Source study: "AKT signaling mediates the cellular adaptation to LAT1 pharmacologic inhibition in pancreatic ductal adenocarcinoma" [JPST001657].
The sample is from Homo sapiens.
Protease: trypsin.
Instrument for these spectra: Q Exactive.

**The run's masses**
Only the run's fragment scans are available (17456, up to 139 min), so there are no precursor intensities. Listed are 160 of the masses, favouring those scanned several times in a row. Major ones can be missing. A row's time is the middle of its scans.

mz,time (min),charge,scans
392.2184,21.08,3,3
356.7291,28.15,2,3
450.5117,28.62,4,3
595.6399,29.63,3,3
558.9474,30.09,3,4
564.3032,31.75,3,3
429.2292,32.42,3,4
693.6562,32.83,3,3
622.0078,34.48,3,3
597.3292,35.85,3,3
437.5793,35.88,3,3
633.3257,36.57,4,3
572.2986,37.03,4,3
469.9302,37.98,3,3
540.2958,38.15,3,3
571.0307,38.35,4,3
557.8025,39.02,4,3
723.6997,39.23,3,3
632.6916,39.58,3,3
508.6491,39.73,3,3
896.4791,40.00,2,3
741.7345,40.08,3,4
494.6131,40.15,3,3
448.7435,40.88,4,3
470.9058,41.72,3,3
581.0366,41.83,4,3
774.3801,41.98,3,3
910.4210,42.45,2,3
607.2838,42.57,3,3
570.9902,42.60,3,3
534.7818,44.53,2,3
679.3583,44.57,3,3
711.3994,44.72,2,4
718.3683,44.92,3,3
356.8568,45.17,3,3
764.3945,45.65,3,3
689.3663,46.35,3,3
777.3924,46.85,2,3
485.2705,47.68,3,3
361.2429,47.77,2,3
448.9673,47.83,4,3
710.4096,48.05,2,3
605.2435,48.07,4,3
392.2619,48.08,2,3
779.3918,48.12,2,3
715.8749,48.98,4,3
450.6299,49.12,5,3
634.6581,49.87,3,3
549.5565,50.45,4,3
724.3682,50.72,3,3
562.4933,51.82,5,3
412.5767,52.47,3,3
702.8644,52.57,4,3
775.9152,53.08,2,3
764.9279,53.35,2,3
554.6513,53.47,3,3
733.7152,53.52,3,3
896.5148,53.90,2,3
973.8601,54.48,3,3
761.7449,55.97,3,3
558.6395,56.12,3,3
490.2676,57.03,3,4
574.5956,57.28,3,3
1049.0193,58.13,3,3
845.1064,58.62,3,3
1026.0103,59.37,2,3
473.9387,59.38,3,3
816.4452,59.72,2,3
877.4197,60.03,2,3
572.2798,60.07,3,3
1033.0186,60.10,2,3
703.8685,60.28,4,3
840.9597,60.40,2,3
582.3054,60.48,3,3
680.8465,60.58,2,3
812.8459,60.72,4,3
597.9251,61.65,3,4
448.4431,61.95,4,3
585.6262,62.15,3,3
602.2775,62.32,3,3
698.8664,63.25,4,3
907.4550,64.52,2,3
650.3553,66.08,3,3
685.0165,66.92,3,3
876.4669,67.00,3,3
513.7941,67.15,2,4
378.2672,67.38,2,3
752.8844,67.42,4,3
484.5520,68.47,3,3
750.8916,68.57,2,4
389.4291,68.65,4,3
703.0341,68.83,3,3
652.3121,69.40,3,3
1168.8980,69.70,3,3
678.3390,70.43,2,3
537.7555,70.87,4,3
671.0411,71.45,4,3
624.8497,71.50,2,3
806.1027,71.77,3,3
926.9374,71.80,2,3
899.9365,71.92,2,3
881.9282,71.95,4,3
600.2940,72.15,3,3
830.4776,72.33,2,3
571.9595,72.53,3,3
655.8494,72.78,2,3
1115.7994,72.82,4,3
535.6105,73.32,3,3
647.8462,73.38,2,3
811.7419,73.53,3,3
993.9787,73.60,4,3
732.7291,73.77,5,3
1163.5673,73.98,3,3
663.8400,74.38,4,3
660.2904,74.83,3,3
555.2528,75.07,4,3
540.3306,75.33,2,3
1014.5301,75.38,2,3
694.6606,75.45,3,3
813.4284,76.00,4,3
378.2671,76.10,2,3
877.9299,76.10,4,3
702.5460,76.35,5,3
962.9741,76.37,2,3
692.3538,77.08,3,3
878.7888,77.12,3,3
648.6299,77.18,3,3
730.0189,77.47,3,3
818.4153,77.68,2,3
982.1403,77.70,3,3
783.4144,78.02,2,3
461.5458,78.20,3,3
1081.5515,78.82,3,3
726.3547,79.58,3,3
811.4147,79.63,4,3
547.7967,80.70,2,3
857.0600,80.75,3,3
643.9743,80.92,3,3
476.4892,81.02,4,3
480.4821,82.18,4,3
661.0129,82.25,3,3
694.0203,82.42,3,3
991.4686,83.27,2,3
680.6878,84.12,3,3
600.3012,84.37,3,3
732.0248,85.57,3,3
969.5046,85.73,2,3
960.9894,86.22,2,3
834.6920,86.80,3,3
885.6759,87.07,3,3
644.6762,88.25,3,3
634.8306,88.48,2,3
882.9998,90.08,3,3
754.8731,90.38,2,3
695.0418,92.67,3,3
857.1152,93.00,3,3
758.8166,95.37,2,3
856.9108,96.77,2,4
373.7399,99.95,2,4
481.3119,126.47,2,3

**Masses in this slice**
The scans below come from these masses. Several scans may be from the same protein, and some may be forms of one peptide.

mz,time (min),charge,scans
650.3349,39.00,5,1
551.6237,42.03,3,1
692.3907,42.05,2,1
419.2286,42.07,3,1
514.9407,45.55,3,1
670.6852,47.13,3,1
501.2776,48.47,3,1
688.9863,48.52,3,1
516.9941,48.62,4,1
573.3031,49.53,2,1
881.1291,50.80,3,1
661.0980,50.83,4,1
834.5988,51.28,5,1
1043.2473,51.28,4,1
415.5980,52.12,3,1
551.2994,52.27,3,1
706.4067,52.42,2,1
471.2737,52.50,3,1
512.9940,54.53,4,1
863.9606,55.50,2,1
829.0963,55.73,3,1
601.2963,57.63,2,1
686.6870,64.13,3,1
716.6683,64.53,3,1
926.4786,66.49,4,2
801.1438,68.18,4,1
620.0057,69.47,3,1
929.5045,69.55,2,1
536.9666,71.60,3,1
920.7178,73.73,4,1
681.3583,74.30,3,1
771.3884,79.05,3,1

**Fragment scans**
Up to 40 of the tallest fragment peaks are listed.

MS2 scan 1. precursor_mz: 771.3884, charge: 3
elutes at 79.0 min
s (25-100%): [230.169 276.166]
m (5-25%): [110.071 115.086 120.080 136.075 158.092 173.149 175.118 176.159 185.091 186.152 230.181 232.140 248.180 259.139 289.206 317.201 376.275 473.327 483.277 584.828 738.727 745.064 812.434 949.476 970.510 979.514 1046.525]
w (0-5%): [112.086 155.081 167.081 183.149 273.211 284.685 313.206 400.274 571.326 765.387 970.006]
Assigned peaks:
175.118  y1
276.166  y2
765.387  y7
949.476  y9
1046.525  y10
317.201  b1
158.092  y1-NH3
259.139  y2-NH3
483.277  b3-H3PO4
812.434  b6-H3PO4
584.828  b9-H3PO4²⁺
970.006  b17-H3PO4²⁺
289.206  a1
738.727  parent-H3PO4³⁺
167.081  internal PS-H2O
185.091  internal PS
112.086  R-NH3 immonium
120.080  F immonium
230.169  tag ion
Leading candidate: (tmt)-SPS(ph)LESLSRPPSLGFGDTR
Confidence in the match: likely, 65%
Lower-ranked matches: (tmt)-SPSLES(ph)LSRPPSLGFGDTR, long shot, 15%

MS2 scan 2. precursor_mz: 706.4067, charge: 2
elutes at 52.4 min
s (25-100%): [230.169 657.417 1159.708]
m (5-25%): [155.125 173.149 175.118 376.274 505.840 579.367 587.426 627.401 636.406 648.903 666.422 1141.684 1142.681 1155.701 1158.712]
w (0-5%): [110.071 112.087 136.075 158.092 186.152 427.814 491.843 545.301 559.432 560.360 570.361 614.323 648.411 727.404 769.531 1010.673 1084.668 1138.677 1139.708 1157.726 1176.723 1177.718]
Assigned peaks:
175.118  y1
545.301  y4
587.426  b1
158.092  y1-NH3
614.323  y5-H3PO4
727.404  y6-H3PO4
769.531  b3-H3PO4
1010.673  b5-H3PO4
505.840  b5-H3PO4²⁺
1139.708  b6-H3PO4
570.361  b6-H3PO4²⁺
559.432  a1
657.417  parent-H3PO4²⁺
112.087  R-NH3 immonium
230.169  tag ion
Leading candidate: (tmt)-K(tmt)LS(ph)LQER
Confidence in the match: near certain, 99%

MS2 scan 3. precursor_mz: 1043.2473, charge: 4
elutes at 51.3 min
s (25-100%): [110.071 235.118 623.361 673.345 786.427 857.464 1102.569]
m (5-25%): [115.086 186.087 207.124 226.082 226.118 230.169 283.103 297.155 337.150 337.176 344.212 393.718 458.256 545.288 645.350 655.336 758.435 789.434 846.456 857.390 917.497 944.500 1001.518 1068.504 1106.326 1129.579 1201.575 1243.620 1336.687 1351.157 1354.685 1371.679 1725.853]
Assigned peaks:
623.361  y5
344.212  b1
458.256  b2
545.288  b3
673.345  b4
786.427  b5
857.464  b6
944.500  b7
1001.518  b8
1129.579  b9
1243.620  b10
1371.679  b11
789.434  y7-H3PO4
846.456  y8-H3PO4
917.497  y9-H3PO4
1068.504  y10-H2O
1102.569  y11-H3PO4
1336.687  y13-H3PO4
655.336  b4-H2O
1201.575  b22-NH3²⁺
645.350  a4
758.435  a5
186.087  internal GQ
207.124  internal PH-CO
226.118  internal QP
235.118  internal PH
297.155  internal PQA
110.071  H immonium
230.169  tag ion
Leading candidate: (tmt)-NNSQIASGQNQPQAAAGSHQLSMGQPHNAAGPS(ph)PHTLR with an M+1 precursor
Confidence in the match: very likely, 90%

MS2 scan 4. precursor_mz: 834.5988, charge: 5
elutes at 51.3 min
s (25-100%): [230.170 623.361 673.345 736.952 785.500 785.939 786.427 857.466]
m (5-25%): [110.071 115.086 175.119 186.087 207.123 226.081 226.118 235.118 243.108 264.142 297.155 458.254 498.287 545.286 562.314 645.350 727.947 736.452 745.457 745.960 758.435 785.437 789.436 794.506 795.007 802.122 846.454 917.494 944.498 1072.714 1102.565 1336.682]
Assigned peaks:
175.119  y1
623.361  y5
458.254  b2
545.286  b3
673.345  b4
786.427  b5
857.466  b6
944.498  b7
789.436  y7-H3PO4
846.454  y8-H3PO4
917.494  y9-H3PO4
1102.565  y11-H3PO4
1336.682  y13-H3PO4
645.350  a4
758.435  a5
186.087  internal GQ
207.123  internal PH-CO
226.118  internal QP
235.118  internal PH
243.108  internal QN
297.155  internal PQA
110.071  H immonium
230.170  tag ion
Leading candidate: (tmt)-NNSQIASGQNQPQAAAGSHQLSMGQPHNAAGPS(ph)PHTLR
Confidence in the match: very likely, 90%

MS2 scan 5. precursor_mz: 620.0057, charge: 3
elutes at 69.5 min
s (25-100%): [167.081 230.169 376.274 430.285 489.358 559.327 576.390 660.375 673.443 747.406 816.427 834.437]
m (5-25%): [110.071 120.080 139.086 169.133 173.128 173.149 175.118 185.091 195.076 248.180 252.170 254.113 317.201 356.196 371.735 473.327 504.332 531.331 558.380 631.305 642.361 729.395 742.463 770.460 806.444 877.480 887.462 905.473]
Assigned peaks:
376.274  y1
489.358  y2
576.390  y3
673.443  y4
317.201  b1
430.285  b2
559.327  b3
660.375  b4
747.406  b5
834.437  b6
905.473  b7
558.380  y3-H2O
742.463  y5-H3PO4
371.735  y5-H3PO4²⁺
642.361  b4-H2O
729.395  b5-H2O
816.427  b6-H2O
887.462  b7-H2O
531.331  a3
806.444  a6
877.480  a7
167.081  internal PS-H2O
185.091  internal PS
230.169  tag ion
Leading candidate: (tmt)-SLETSSALS(ph)PSLK(tmt)
Confidence in the match: near certain, 99%

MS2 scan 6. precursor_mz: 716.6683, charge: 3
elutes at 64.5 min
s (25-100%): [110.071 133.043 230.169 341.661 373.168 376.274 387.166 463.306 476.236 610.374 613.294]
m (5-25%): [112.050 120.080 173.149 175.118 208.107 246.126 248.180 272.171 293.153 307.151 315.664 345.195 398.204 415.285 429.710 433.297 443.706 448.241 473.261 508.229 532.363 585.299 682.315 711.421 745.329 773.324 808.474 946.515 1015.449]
Assigned peaks:
376.274  y1
463.306  y2
610.374  y3
711.421  y4
808.474  y5
345.195  b1
476.236  b2
613.294  b3
307.151  b3²⁺
773.324  b4
387.166  b4²⁺
443.706  b5²⁺
1015.449  b6
508.229  b6²⁺
448.241  a2
585.299  a3
745.329  a4
110.071  H immonium
120.080  F immonium
133.043  C(cam) immonium
230.169  tag ion
Leading candidate: (tmt)-DMHC(cam)LEASS(ph)PTFSK(tmt)
Confidence in the match: likely, 75%
Lower-ranked matches: (tmt)-DMHC(cam)LEAS(ph)SPTFSK(tmt), long shot, 25%

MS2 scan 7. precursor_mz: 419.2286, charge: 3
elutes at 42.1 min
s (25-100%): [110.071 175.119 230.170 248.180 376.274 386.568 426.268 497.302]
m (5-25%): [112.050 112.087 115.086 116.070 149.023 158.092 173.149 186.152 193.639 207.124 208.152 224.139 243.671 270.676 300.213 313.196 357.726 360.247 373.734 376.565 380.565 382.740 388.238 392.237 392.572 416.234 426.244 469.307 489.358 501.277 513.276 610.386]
Assigned peaks:
175.119  y1
193.639  b1²⁺
357.726  b5²⁺
158.092  y1-NH3
426.268  b2-NH3
497.302  b3-NH3
610.386  b4-NH3
392.237  b6-H3PO4²⁺
386.568  parent-H3PO4³⁺
112.087  R-NH3 immonium
230.170  tag ion
Leading candidate: (tmt)-RGALSS(ph)SLR
Confidence in the match: very likely, 90%
Lower-ranked matches: (tmt)-RGALS(ph)SSLR, long shot, 10%

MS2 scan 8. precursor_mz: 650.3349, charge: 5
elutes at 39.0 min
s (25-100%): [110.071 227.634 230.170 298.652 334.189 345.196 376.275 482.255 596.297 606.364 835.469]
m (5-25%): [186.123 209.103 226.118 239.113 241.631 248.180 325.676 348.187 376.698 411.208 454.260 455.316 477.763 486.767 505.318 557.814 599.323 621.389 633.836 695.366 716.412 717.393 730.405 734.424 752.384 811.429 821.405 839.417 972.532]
Assigned peaks:
376.275  y1
505.318  y2
606.364  y3
734.424  y4
835.469  y5
972.532  y6
486.767  y6²⁺
599.323  y8²⁺
345.196  b1
482.255  b2
241.631  b2²⁺
596.297  b3
298.652  b3²⁺
695.366  b4
348.187  b4²⁺
752.384  b5
376.698  b5²⁺
839.417  b6
716.412  y4-H2O
717.393  y4-NH3
477.763  y6-H2O²⁺
633.836  y9-H2O²⁺
821.405  b6-H2O
411.208  b6-H2O²⁺
730.405  b10-H3PO4²⁺
454.260  a2
811.429  a6
209.103  internal HA
226.118  internal PQ
239.113  internal TH
455.316  internal PK(tmt)
110.071  H immonium
230.170  tag ion
Leading candidate: (tmt)-DHNVGSPPK(tmt)S(ph)PTHASPQHTQTEK(tmt)
Confidence in the match: toss-up, 40%
Lower-ranked matches: (tmt)-DHNVGS(ph)PPK(tmt)SPTHASPQHTQTEK(tmt), long shot, 30%; (tmt)-DHNVGSPPK(tmt)SPTHAS(ph)PQHTQTEK(tmt), long shot, 25%

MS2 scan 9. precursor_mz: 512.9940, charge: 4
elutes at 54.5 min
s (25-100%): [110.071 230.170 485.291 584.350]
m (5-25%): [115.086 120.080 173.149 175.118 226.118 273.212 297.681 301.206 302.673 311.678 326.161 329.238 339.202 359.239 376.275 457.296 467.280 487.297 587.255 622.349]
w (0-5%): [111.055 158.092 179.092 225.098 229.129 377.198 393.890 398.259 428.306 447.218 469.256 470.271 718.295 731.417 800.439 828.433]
Assigned peaks:
175.118  y1
359.239  y3
487.297  y4
584.350  y5
731.417  y6
301.206  b1
398.259  b2
485.291  b3
622.349  b4
311.678  b4²⁺
377.198  b5²⁺
158.092  y1-NH3
229.129  y2-NH3
470.271  y4-NH3
800.439  y7-H3PO4
469.256  y8-H3PO4²⁺
467.280  b3-H2O
302.673  b4-H2O²⁺
273.212  a1
457.296  a3
225.098  internal SH
226.118  internal PQ
339.202  internal PQL
110.071  H immonium
120.080  F immonium
230.170  tag ion
Leading candidate: (tmt)-APSHMSSSHS(ph)FPQLAR
Confidence in the match: very likely, 90%

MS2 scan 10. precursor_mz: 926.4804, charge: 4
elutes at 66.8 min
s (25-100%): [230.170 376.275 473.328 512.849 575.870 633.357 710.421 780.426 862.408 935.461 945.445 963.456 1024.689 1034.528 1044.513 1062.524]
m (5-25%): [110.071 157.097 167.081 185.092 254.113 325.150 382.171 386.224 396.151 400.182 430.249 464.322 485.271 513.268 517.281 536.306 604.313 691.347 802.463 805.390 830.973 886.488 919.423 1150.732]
Assigned peaks:
376.275  y1
473.328  y2
464.322  y4²⁺
1024.689  y5
512.849  y5²⁺
430.249  b2
517.281  b3
604.313  b4
691.347  b5
805.390  b7
862.408  b8
963.456  b9
1062.524  b10
1150.732  y7-H3PO4
575.870  y7-H3PO4²⁺
710.421  y10-H3PO4²⁺
802.463  y12-H3PO4²⁺
830.973  y13-H3PO4²⁺
945.445  b9-H2O
1044.513  b10-H2O
935.461  a9
1034.528  a10
157.097  internal PS-CO
167.081  internal PS-H2O
185.092  internal PS
400.182  internal PSSAG
513.268  internal PSSAGI
230.170  tag ion
Leading candidate: (tmt)-AESSSGGGTVPSSAGILEQGPSPGDGS(ph)PPK(tmt)PK(tmt)
Confidence in the match: near certain, 99%

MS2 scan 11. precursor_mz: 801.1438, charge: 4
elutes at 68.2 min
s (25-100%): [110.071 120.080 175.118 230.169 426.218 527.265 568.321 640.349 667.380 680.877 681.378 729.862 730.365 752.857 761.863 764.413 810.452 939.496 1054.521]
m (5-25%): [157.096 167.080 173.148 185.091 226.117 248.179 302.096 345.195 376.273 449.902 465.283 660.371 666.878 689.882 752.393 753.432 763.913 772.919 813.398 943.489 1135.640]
Assigned peaks:
175.118  y1
426.218  y4
527.265  y5
640.349  y6
753.432  y7
810.452  y8
939.496  y9
345.195  b1
660.371  b4
465.283  b6²⁺
729.862  b10²⁺
1135.640  b8-H3PO4
568.321  b8-H3PO4²⁺
680.877  b10-H3PO4²⁺
772.919  b12-H3PO4²⁺
813.398  b12-NH3²⁺
157.096  internal PS-CO
167.080  internal PS-H2O
185.091  internal PS
226.117  internal PQ
110.071  H immonium
120.080  F immonium
230.169  tag ion
681.378  b10-H3PO4²⁺+i
730.365  b10²⁺+i
Leading candidate: (tmt)-DTTLIRHS(ph)PQPSPSSSFNEGLLTGGHR with an M+1 precursor
Confidence in the match: very likely, 90%

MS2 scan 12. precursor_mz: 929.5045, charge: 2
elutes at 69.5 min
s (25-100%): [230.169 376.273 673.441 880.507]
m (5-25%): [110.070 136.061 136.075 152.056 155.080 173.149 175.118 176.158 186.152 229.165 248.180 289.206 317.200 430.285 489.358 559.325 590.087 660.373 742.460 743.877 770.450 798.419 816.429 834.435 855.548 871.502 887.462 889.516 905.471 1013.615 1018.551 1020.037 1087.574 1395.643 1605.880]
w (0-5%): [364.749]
The same neutral mass as scan 5, at another charge and at about the same time. The peaks in common include scan 5's b2, b3, b4, b6, b7, y1, y2 and y4.
Assigned peaks:
376.273  y1
489.358  y2
673.441  y4
317.200  b1
430.285  b2
559.325  b3
660.373  b4
834.435  b6
905.471  b7
1018.551  b8
742.460  y5-H3PO4
855.548  y6-H3PO4
1013.615  y8-H3PO4
816.429  b6-H2O
887.462  b7-H2O
1087.574  b9-H3PO4
289.206  a1
880.507  parent-H3PO4²⁺
230.169  tag ion
Leading candidate: (tmt)-SLETSSALS(ph)PSLK(tmt)
Confidence in the match: near certain, 99%

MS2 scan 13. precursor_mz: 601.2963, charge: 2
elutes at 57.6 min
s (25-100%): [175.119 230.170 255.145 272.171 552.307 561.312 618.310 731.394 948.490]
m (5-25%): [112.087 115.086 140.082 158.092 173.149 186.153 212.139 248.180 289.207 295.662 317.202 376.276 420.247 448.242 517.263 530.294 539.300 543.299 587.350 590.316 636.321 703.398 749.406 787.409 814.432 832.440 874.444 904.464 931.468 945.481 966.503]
Assigned peaks:
175.119  y1
272.171  y2
317.202  b1
448.242  b2
636.321  b4
749.406  b5
158.092  y1-NH3
255.145  y2-NH3
787.409  y7-H3PO4
517.263  b3-H2O
618.310  b4-H2O
731.394  b5-H2O
832.440  b6-H3PO4
289.207  a1
420.247  a2
552.307  parent-H3PO4²⁺
112.087  R-NH3 immonium
230.170  tag ion
Leading candidate: (tmt)-SMSTLT(ph)PR
Confidence in the match: very likely, 85%
Lower-ranked matches: (tmt)-SMS(ph)TLTPR, long shot, 15%

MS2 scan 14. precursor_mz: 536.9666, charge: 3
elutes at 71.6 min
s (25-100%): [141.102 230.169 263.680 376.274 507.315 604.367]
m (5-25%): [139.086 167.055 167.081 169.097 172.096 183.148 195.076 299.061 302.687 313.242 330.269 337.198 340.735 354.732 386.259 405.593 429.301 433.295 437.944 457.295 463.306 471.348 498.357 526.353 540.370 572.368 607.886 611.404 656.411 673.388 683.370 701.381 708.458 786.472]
Assigned peaks: no assignments
Leading candidate: no peptide assigned

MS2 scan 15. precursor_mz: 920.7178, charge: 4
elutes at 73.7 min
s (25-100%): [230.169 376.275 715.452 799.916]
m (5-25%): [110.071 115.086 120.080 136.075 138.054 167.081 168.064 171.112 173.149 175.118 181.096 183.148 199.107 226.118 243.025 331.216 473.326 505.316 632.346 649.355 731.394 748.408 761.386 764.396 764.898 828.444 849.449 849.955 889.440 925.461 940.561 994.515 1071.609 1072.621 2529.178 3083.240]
Assigned peaks:
376.275  y1
505.316  y2
715.452  y4
940.561  y6
1071.609  b5
649.355  b7²⁺
764.396  b9²⁺
799.916  b10²⁺
849.449  b11²⁺
230.169  tag ion
764.898  b9²⁺+i
849.955  b11²⁺+i
Leading candidate: (tmt)-K(tmt)EEPEPETEAVSSS(ph)QEIPTMPQPIEK(tmt) with an M+2 precursor
Confidence in the match: long shot, 25%
Lower-ranked matches: (tmt)-K(tmt)EEPEPETEAVSSSQEIPT(ph)MPQPIEK(tmt) with an M+2 precursor, long shot, 25%; (tmt)-K(tmt)EEPEPETEAVSS(ph)SQEIPTMPQPIEK(tmt) with an M+2 precursor, long shot, 25%; (tmt)-K(tmt)EEPEPETEAVS(ph)SSQEIPTMPQPIEK(tmt) with an M+2 precursor, long shot, 15%

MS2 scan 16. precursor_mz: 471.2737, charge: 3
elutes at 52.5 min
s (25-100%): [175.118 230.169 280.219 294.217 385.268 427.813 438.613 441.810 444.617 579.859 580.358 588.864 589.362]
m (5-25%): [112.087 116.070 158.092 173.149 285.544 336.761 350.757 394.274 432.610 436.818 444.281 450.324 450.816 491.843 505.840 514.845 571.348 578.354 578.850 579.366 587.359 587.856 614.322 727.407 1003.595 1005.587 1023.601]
Assigned peaks:
175.118  y1
294.217  b1²⁺
350.757  b2²⁺
158.092  y1-NH3
614.322  y5-H3PO4
727.407  y6-H3PO4
385.268  b3-H3PO4²⁺
441.810  b4-H3PO4²⁺
505.840  b5-H3PO4²⁺
438.613  parent-H3PO4³⁺
112.087  R-NH3 immonium
230.169  tag ion
Leading candidate: (tmt)-K(tmt)LS(ph)LQER
Confidence in the match: very likely, 95%

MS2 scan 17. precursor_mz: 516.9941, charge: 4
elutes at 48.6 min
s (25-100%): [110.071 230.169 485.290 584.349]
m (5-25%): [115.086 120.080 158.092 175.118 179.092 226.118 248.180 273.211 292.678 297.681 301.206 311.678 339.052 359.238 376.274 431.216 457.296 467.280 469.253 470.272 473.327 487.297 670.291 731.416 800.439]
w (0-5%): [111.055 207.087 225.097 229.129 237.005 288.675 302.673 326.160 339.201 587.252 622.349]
Against scan 9, this peptide measures about 16.00 Da heavier. Shared peaks include that scan's b3, b4, b4²⁺, y1, y3, y4, y5 and y6.
Assigned peaks:
175.118  y1
359.238  y3
487.297  y4
584.349  y5
292.678  y5²⁺
731.416  y6
301.206  b1
485.290  b3
622.349  b4
311.678  b4²⁺
158.092  y1-NH3
229.129  y2-NH3
470.272  y4-NH3
800.439  y7-H3PO4
469.253  y8-H3PO4²⁺
467.280  b3-H2O
302.673  b4-H2O²⁺
273.211  a1
457.296  a3
207.087  internal SH-H2O
225.097  internal SH
226.118  internal PQ
339.201  internal PQL
110.071  H immonium
120.080  F immonium
230.169  tag ion
Leading candidate: (tmt)-APSHM(ox)SSSHS(ph)FPQLAR
Confidence in the match: very likely, 90%

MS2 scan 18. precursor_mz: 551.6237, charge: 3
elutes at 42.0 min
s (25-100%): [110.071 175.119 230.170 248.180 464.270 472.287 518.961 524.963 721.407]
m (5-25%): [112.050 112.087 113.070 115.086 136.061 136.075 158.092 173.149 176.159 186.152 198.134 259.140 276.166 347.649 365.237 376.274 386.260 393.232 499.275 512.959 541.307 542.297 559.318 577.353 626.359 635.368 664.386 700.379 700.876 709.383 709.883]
Assigned peaks:
175.119  y1
276.166  y2
472.287  y4
393.232  b1
464.270  b2
577.353  b3
664.386  b4
721.407  b5
158.092  y1-NH3
259.140  y2-NH3
541.307  y5-H3PO4
499.275  b7-NH3²⁺
542.297  b8-H3PO4²⁺
365.237  a1
518.961  parent-H3PO4³⁺
110.071  H immonium
112.087  R-NH3 immonium
136.075  Y immonium
230.170  tag ion
Leading candidate: (tmt)-YALSGHRS(ph)PVTR
Confidence in the match: very likely, 90%

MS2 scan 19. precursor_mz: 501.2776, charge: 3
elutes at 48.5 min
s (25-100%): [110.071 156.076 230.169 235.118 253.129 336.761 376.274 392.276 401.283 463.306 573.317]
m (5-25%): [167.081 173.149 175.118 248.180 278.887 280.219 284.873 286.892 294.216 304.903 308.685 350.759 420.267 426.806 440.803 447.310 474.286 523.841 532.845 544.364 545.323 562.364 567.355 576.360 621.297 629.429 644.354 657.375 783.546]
Assigned peaks:
156.076  y1
253.129  y2
621.297  y6
294.216  b1²⁺
350.759  b2²⁺
235.118  y2-H2O
783.546  b3-H3PO4
392.276  b3-H3PO4²⁺
440.803  b4-H3PO4²⁺
532.845  b6-H3PO4²⁺
573.317  b6-NH3²⁺
576.360  b7-H3PO4²⁺
110.071  H immonium
230.169  tag ion
Leading candidate: (tmt)-K(tmt)IT(ph)PPSSPH
Confidence in the match: near certain, 99%

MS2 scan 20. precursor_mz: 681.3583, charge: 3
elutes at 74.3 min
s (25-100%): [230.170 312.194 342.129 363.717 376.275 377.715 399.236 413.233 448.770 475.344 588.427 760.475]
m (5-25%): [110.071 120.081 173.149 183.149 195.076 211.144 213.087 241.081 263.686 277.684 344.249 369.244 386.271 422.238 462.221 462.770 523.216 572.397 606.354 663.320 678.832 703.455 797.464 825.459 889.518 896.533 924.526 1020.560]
Assigned peaks:
376.275  y1
475.344  y2
588.427  y3
703.455  y4
760.475  y5
889.518  y6
1020.560  y7
386.271  b1
277.684  b3²⁺
462.221  b6²⁺
312.194  b4-H3PO4²⁺
377.715  b5-H3PO4²⁺
825.459  b6-H3PO4
413.233  b6-H3PO4²⁺
924.526  b7-H3PO4
462.770  b7-H3PO4²⁺
678.832  b11-H3PO4²⁺
230.170  tag ion
Leading candidate: (tmt)-RPAS(ph)MAVMEGDLVK(tmt)
Confidence in the match: near certain, 99%

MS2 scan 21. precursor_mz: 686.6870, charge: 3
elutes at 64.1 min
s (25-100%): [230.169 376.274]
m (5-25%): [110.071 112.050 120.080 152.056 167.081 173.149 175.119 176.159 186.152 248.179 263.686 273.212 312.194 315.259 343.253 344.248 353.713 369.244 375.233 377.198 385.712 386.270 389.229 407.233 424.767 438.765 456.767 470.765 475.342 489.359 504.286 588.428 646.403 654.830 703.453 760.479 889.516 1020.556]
Compared with scan 20, the neutral mass is about 15.99 Da heavier. Recurring here: that scan's b1, y1, y2, y3, y4, y5, y6 and y7.
Assigned peaks:
376.274  y1
475.342  y2
588.428  y3
703.453  y4
760.479  y5
889.516  y6
1020.556  y7
386.270  b1
312.194  b4-H3PO4²⁺
385.712  b5-H3PO4²⁺
470.765  b7-H3PO4²⁺
230.169  tag ion
Leading candidate: (tmt)-RPAS(ph)M(ox)AVMEGDLVK(tmt)
Confidence in the match: near certain, 99%

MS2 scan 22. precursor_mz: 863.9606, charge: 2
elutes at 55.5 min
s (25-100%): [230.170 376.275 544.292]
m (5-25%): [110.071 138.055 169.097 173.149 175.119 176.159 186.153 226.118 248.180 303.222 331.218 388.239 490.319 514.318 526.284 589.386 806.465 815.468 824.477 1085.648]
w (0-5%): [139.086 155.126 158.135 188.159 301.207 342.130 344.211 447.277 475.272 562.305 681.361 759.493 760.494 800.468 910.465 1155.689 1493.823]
Assigned peaks:
376.275  y1
490.319  y2
589.386  y3
759.493  y5
1085.648  y8
331.218  b1
388.239  b2
475.272  b3
544.292  b4-H3PO4
303.222  a1
447.277  a3
230.170  tag ion
Leading candidate: (tmt)-TGSS(ph)PTQGIVNK(tmt)
Confidence in the match: very likely, 85%
Lower-ranked matches: (tmt)-TGSSPT(ph)QGIVNK(tmt), long shot, 10%

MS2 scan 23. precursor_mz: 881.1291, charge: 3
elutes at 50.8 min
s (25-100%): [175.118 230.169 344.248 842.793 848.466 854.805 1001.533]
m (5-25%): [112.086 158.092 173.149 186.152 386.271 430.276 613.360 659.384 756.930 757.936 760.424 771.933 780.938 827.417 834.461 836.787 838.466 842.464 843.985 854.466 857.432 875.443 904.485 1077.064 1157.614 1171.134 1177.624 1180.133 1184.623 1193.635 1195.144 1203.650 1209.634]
Assigned peaks:
175.118  y1
430.276  y4
659.384  y7
760.424  y8
904.485  y10
1001.533  y11
843.985  y15²⁺
386.271  b1
158.092  y1-NH3
613.360  b4-H3PO4
857.432  b6-H3PO4
771.933  b10-H3PO4²⁺
848.466  parent-H3PO4³⁺
875.443  parent-NH3³⁺
112.086  R-NH3 immonium
230.169  tag ion
Leading candidate: (tmt)-RASS(ph)EDTLNK(tmt)PGSTAASGVVR
Confidence in the match: toss-up, 50%
Lower-ranked matches: (tmt)-RAS(ph)SEDTLNK(tmt)PGSTAASGVVR, long shot, 35%; (tmt)-RASSEDT(ph)LNK(tmt)PGSTAASGVVR, long shot, 5%

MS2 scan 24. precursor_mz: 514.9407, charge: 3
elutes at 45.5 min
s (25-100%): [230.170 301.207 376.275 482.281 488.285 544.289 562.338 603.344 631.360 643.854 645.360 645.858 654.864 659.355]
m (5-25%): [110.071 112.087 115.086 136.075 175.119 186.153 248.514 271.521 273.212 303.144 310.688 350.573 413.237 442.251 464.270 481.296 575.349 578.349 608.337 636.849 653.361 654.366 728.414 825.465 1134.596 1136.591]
Assigned peaks:
376.275  y1
562.338  y3
301.207  b1
464.270  b2
310.688  b3²⁺
631.360  y4-H3PO4
728.414  y5-H3PO4
825.465  y6-H3PO4
413.237  y6-H3PO4²⁺
603.344  b3-NH3
442.251  b6-H3PO4²⁺
273.212  a1
482.281  parent-H3PO4³⁺
112.087  R-NH3 immonium
136.075  Y immonium
230.170  tag ion
Leading candidate: (tmt)-AYRPPS(ph)GEK(tmt)
Confidence in the match: near certain, 99%

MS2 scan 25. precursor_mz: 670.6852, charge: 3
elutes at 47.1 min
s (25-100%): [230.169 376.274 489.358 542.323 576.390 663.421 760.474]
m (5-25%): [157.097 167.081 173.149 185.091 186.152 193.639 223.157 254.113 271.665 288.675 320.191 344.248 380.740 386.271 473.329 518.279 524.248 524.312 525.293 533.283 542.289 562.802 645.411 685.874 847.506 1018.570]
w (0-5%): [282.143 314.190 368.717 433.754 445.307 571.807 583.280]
Assigned peaks:
376.274  y1
489.358  y2
576.390  y3
663.421  y4
760.474  y5
380.740  y5²⁺
847.506  y6
1018.570  y8
685.874  y12²⁺
386.271  b1
193.639  b1²⁺
645.411  y4-H2O
542.323  b3-H3PO4
271.665  b3-H3PO4²⁺
320.191  b4-H3PO4²⁺
368.717  b5-H3PO4²⁺
533.283  b9-H3PO4²⁺
445.307  a2
157.097  internal PS-CO
167.081  internal PS-H2O
185.091  internal PS
282.143  internal PPS
524.248  internal PPSAGN
230.169  tag ion
Leading candidate: (tmt)-RSS(ph)PPSAGNSPSSLK(tmt)
Confidence in the match: very likely, 90%
Lower-ranked matches: (tmt)-RS(ph)SPPSAGNSPSSLK(tmt), long shot, 10%

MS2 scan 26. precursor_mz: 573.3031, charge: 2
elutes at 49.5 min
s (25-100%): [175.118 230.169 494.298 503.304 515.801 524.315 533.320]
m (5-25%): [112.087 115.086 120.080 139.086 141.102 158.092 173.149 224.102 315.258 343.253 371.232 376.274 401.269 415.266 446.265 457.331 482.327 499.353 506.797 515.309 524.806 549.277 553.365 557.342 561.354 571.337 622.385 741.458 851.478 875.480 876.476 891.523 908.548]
Assigned peaks:
175.118  y1
343.253  b1
499.353  b2
158.092  y1-NH3
549.277  y5-H3PO4
482.327  b2-NH3
553.365  b3-NH3
315.258  a1
524.315  parent-H3PO4²⁺
112.087  R-NH3 immonium
120.080  F immonium
230.169  tag ion
Leading candidate: (tmt)-LRASFS(ph)R
Confidence in the match: likely, 65%
Lower-ranked matches: (tmt)-LRAS(ph)FSR, long shot, 30%

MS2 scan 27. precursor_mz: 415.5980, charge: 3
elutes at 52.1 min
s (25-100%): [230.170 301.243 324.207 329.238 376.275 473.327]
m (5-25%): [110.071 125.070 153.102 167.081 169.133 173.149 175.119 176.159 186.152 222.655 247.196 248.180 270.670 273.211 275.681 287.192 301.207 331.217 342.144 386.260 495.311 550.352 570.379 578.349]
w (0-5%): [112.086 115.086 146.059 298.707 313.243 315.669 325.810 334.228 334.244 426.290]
Assigned peaks:
376.275  y1
473.327  y2
570.379  y3
287.192  b1
578.349  b4
550.352  a4
230.170  tag ion
Leading candidate: (tmt)-GPPPPPPK(tmt)
Confidence in the match: near certain, 99%

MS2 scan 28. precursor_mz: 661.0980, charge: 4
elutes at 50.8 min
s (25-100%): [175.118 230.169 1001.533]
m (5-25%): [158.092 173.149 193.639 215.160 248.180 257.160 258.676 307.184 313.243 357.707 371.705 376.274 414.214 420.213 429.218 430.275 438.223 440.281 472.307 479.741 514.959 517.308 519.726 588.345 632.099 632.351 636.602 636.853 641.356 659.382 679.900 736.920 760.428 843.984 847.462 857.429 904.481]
Assigned peaks:
175.118  y1
430.275  y4
517.308  y5
588.345  y6
659.382  y7
760.428  y8
847.462  y9
904.481  y10
1001.533  y11
679.900  y12²⁺
736.920  y13²⁺
843.984  y15²⁺
193.639  b1²⁺
158.092  y1-NH3
257.160  y2-NH3
440.281  b2-NH3
307.184  b4-H3PO4²⁺
371.705  b5-H3PO4²⁺
857.429  b6-H3PO4
429.218  b6-H3PO4²⁺
479.741  b7-H3PO4²⁺
519.726  b7-H2O²⁺
636.602  parent-H3PO4⁴⁺
472.307  internal NK(tmt)
230.169  tag ion
636.853  parent-H3PO4⁴⁺+i
Leading candidate: (tmt)-RASS(ph)EDTLNK(tmt)PGSTAASGVVR
Confidence in the match: likely, 65%
Lower-ranked matches: (tmt)-RAS(ph)SEDTLNK(tmt)PGSTAASGVVR, long shot, 30%

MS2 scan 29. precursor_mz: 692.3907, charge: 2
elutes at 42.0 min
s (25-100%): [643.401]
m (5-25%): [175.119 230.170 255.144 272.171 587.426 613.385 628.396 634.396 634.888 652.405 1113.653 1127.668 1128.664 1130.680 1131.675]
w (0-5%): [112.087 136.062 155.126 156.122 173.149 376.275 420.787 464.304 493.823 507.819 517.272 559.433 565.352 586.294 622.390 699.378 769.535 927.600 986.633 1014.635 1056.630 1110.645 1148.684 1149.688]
Assigned peaks:
175.119  y1
272.171  y2
517.272  y5
587.426  b1
255.144  y2-NH3
586.294  y6-H3PO4
699.378  y7-H3PO4
769.535  b3-H3PO4
420.787  b4-H3PO4²⁺
927.600  b5-H3PO4
464.304  b5-H3PO4²⁺
1014.635  b6-H3PO4
507.819  b6-H3PO4²⁺
559.433  a1
643.401  parent-H3PO4²⁺
112.087  R-NH3 immonium
230.170  tag ion
Leading candidate: (tmt)-K(tmt)LS(ph)ASSPR
Confidence in the match: near certain, 98%

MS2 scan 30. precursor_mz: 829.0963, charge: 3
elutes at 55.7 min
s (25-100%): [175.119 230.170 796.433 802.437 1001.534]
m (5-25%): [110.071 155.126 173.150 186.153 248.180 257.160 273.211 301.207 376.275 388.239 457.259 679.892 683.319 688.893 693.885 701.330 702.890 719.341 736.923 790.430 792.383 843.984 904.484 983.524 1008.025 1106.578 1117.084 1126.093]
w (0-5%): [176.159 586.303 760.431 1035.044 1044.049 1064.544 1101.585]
Assigned peaks:
175.119  y1
760.431  y8
904.484  y10
1001.534  y11
679.892  y12²⁺
736.923  y13²⁺
843.984  y15²⁺
301.207  b1
388.239  b2
257.160  y2-NH3
983.524  y11-H2O
1044.049  y19-H3PO4²⁺
457.259  b3-H3PO4
586.303  b4-H3PO4
701.330  b5-H3PO4
693.885  b9-H3PO4²⁺
1008.025  b17-H3PO4²⁺
273.211  a1
796.433  parent-H3PO4³⁺
230.170  tag ion
Leading candidate: (tmt)-ASS(ph)EDTLNK(tmt)PGSTAASGVVR
Confidence in the match: likely, 80%
Lower-ranked matches: (tmt)-ASSEDT(ph)LNK(tmt)PGSTAASGVVR, long shot, 15%

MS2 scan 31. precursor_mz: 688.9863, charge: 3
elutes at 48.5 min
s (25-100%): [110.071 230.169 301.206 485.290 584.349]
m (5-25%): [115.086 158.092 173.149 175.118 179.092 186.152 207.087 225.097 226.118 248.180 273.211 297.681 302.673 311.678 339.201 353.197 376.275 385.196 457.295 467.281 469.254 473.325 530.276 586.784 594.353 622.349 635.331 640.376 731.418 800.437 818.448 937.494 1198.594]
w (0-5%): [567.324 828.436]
Same neutral mass as scan 17, at another charge and at about the same time. Recurring here: that scan's b1, b3, b4, b4²⁺, y1, y5 and y6.
Assigned peaks:
175.118  y1
584.349  y5
731.418  y6
301.206  b1
485.290  b3
622.349  b4
311.678  b4²⁺
385.196  b5²⁺
158.092  y1-NH3
567.324  y5-NH3
800.437  y7-H3PO4
937.494  y8-H3PO4
469.254  y8-H3PO4²⁺
1198.594  y11-H3PO4
467.281  b3-H2O
302.673  b4-H2O²⁺
273.211  a1
457.295  a3
594.353  a4
207.087  internal SH-H2O
225.097  internal SH
226.118  internal PQ
339.201  internal PQL
110.071  H immonium
230.169  tag ion
Leading candidate: (tmt)-APSHM(ox)SSSHS(ph)FPQLAR
Confidence in the match: very likely, 90%
Lower-ranked matches: (tmt)-APSHM(ox)SSS(ph)HSFPQLAR, long shot, 5%

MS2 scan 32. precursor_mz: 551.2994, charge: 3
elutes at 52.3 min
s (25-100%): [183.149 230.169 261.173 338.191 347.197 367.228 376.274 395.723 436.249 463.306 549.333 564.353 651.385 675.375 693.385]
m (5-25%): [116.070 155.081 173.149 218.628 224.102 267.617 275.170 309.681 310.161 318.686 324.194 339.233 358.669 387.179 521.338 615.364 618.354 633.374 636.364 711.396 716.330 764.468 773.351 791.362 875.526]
Assigned peaks:
376.274  y1
463.306  y2
564.353  y3
651.385  y4
764.468  y5
367.228  b1
267.617  b2²⁺
791.362  b5
633.374  y4-H2O
436.249  b2-H3PO4
218.628  b2-H3PO4²⁺
549.333  b3-H3PO4
275.170  b3-H3PO4²⁺
636.364  b4-H3PO4
716.330  b4-H2O
318.686  b4-H3PO4²⁺
358.669  b4-H2O²⁺
693.385  b5-H3PO4
773.351  b5-H2O
347.197  b5-H3PO4²⁺
387.179  b5-H2O²⁺
395.723  b6-H3PO4²⁺
339.233  a1
155.081  internal GP
230.169  tag ion
Leading candidate: (tmt)-HS(ph)ISGPISTSK(tmt)
Confidence in the match: near certain, 99%

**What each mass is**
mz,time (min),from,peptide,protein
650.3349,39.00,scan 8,(tmt)-DHNVGSPPK(tmt)S(ph)PTHASPQHTQTEK(tmt) (site uncertain),BLTP3B
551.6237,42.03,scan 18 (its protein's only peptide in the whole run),(tmt)-YALSGHRS(ph)PVTR,PAFAH1B1 (rests on one peptide)
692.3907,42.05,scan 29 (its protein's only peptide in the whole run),(tmt)-K(tmt)LS(ph)ASSPR,ZMYND11 (rests on one peptide)
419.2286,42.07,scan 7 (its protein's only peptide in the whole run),(tmt)-RGALSS(ph)SLR (site uncertain),IQSEC2 (rests on one peptide)
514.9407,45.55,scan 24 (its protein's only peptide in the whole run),(tmt)-AYRPPS(ph)GEK(tmt),NKTR (rests on one peptide)
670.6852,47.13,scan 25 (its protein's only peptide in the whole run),(tmt)-RSS(ph)PPSAGNSPSSLK(tmt) (site uncertain),KLF3 (rests on one peptide)
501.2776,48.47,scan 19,(tmt)-K(tmt)IT(ph)PPSSPH,KIAA1671
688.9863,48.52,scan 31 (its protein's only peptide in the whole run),(tmt)-APSHM(ox)SSSHS(ph)FPQLAR (site uncertain),AMOTL2 (rests on one peptide)
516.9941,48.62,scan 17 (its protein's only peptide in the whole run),(tmt)-APSHM(ox)SSSHS(ph)FPQLAR,AMOTL2 (rests on one peptide)
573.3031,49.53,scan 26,(tmt)-LRASFS(ph)R (site uncertain),PLEKHN1
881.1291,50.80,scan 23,(tmt)-RASS(ph)EDTLNK(tmt)PGSTAASGVVR (site uncertain),SPECC1
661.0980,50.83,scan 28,(tmt)-RASS(ph)EDTLNK(tmt)PGSTAASGVVR (site uncertain),SPECC1
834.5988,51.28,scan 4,(tmt)-NNSQIASGQNQPQAAAGSHQLSMGQPHNAAGPS(ph)PHTLR,ARHGAP17
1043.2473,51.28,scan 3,(tmt)-NNSQIASGQNQPQAAAGSHQLSMGQPHNAAGPS(ph)PHTLR with an M+1 precursor,ARHGAP17
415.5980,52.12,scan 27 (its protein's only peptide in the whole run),(tmt)-GPPPPPPK(tmt),CASKIN2 (or a close relative) (rests on one peptide)
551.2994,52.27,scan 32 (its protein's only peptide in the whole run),(tmt)-HS(ph)ISGPISTSK(tmt),SPECC1L (rests on one peptide)
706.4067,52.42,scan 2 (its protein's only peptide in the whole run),(tmt)-K(tmt)LS(ph)LQER,CAMKK2 (or a close relative) (rests on one peptide)
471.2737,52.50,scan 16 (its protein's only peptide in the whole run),(tmt)-K(tmt)LS(ph)LQER,CAMKK2 (or a close relative) (rests on one peptide)
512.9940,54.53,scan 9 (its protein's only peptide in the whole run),(tmt)-APSHMSSSHS(ph)FPQLAR,AMOTL2 (rests on one peptide)
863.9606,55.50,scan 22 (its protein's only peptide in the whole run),(tmt)-TGSS(ph)PTQGIVNK(tmt) (site uncertain),MAPK8IP3 (rests on one peptide)
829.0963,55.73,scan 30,(tmt)-ASS(ph)EDTLNK(tmt)PGSTAASGVVR (site uncertain),SPECC1
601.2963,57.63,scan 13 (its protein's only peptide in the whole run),(tmt)-SMSTLT(ph)PR (site uncertain),THSD1 (rests on one peptide)
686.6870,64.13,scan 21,(tmt)-RPAS(ph)M(ox)AVMEGDLVK(tmt),ARHGAP17
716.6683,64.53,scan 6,(tmt)-DMHC(cam)LEASS(ph)PTFSK(tmt) (site uncertain),SETX
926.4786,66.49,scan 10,(tmt)-AESSSGGGTVPSSAGILEQGPSPGDGS(ph)PPK(tmt)PK(tmt),ARHGAP17
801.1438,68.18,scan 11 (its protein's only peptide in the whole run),(tmt)-DTTLIRHS(ph)PQPSPSSSFNEGLLTGGHR with an M+1 precursor,AMOTL2 (rests on one peptide)
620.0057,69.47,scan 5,(tmt)-SLETSSALS(ph)PSLK(tmt),SETX
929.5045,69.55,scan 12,(tmt)-SLETSSALS(ph)PSLK(tmt),SETX
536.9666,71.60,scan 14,no label,-
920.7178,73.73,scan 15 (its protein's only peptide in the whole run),(tmt)-K(tmt)EEPEPETEAVSSS(ph)QEIPTMPQPIEK(tmt) with an M+2 precursor (site uncertain),ZMYND11 (rests on one peptide)
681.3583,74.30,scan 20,(tmt)-RPAS(ph)MAVMEGDLVK(tmt),ARHGAP17
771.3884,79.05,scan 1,(tmt)-SPS(ph)LESLSRPPSLGFGDTR (uncertain),"SPECC1, if the peptide is right"

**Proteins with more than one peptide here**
- Scans 3, 4, 10, 20 and 21: 3 peptides of Rho GTPase-activating protein 17 (ARHGAP17, Q68EM7). These scans cover residues 481-494, 549-580 and 593-630 of its 881 residues.
- Scans 5, 6 and 12: 2 peptides of Probable helicase senataxin (SETX, Q7Z333). These scans cover residues 634-647 and 1613-1625 of its 2677 residues.
- Scans 9, 11, 17 and 31: 2 peptides of Angiomotin-like protein 2 (AMOTL2, Q9Y2J4). These scans cover residues 174-189 and 595-621 of its 779 residues.
- Scans 15 and 29: 2 peptides of Zinc finger MYND domain-containing protein 11 (ZMYND11, Q15326). These scans cover residues 408-433 and 442-449 of its 602 residues.
- Scans 23, 28 and 30: 2 peptides of Cytospin-B (SPECC1, Q5M775). These scans cover residues 52-72 of its 1068 residues. Scan 1 may belong here too.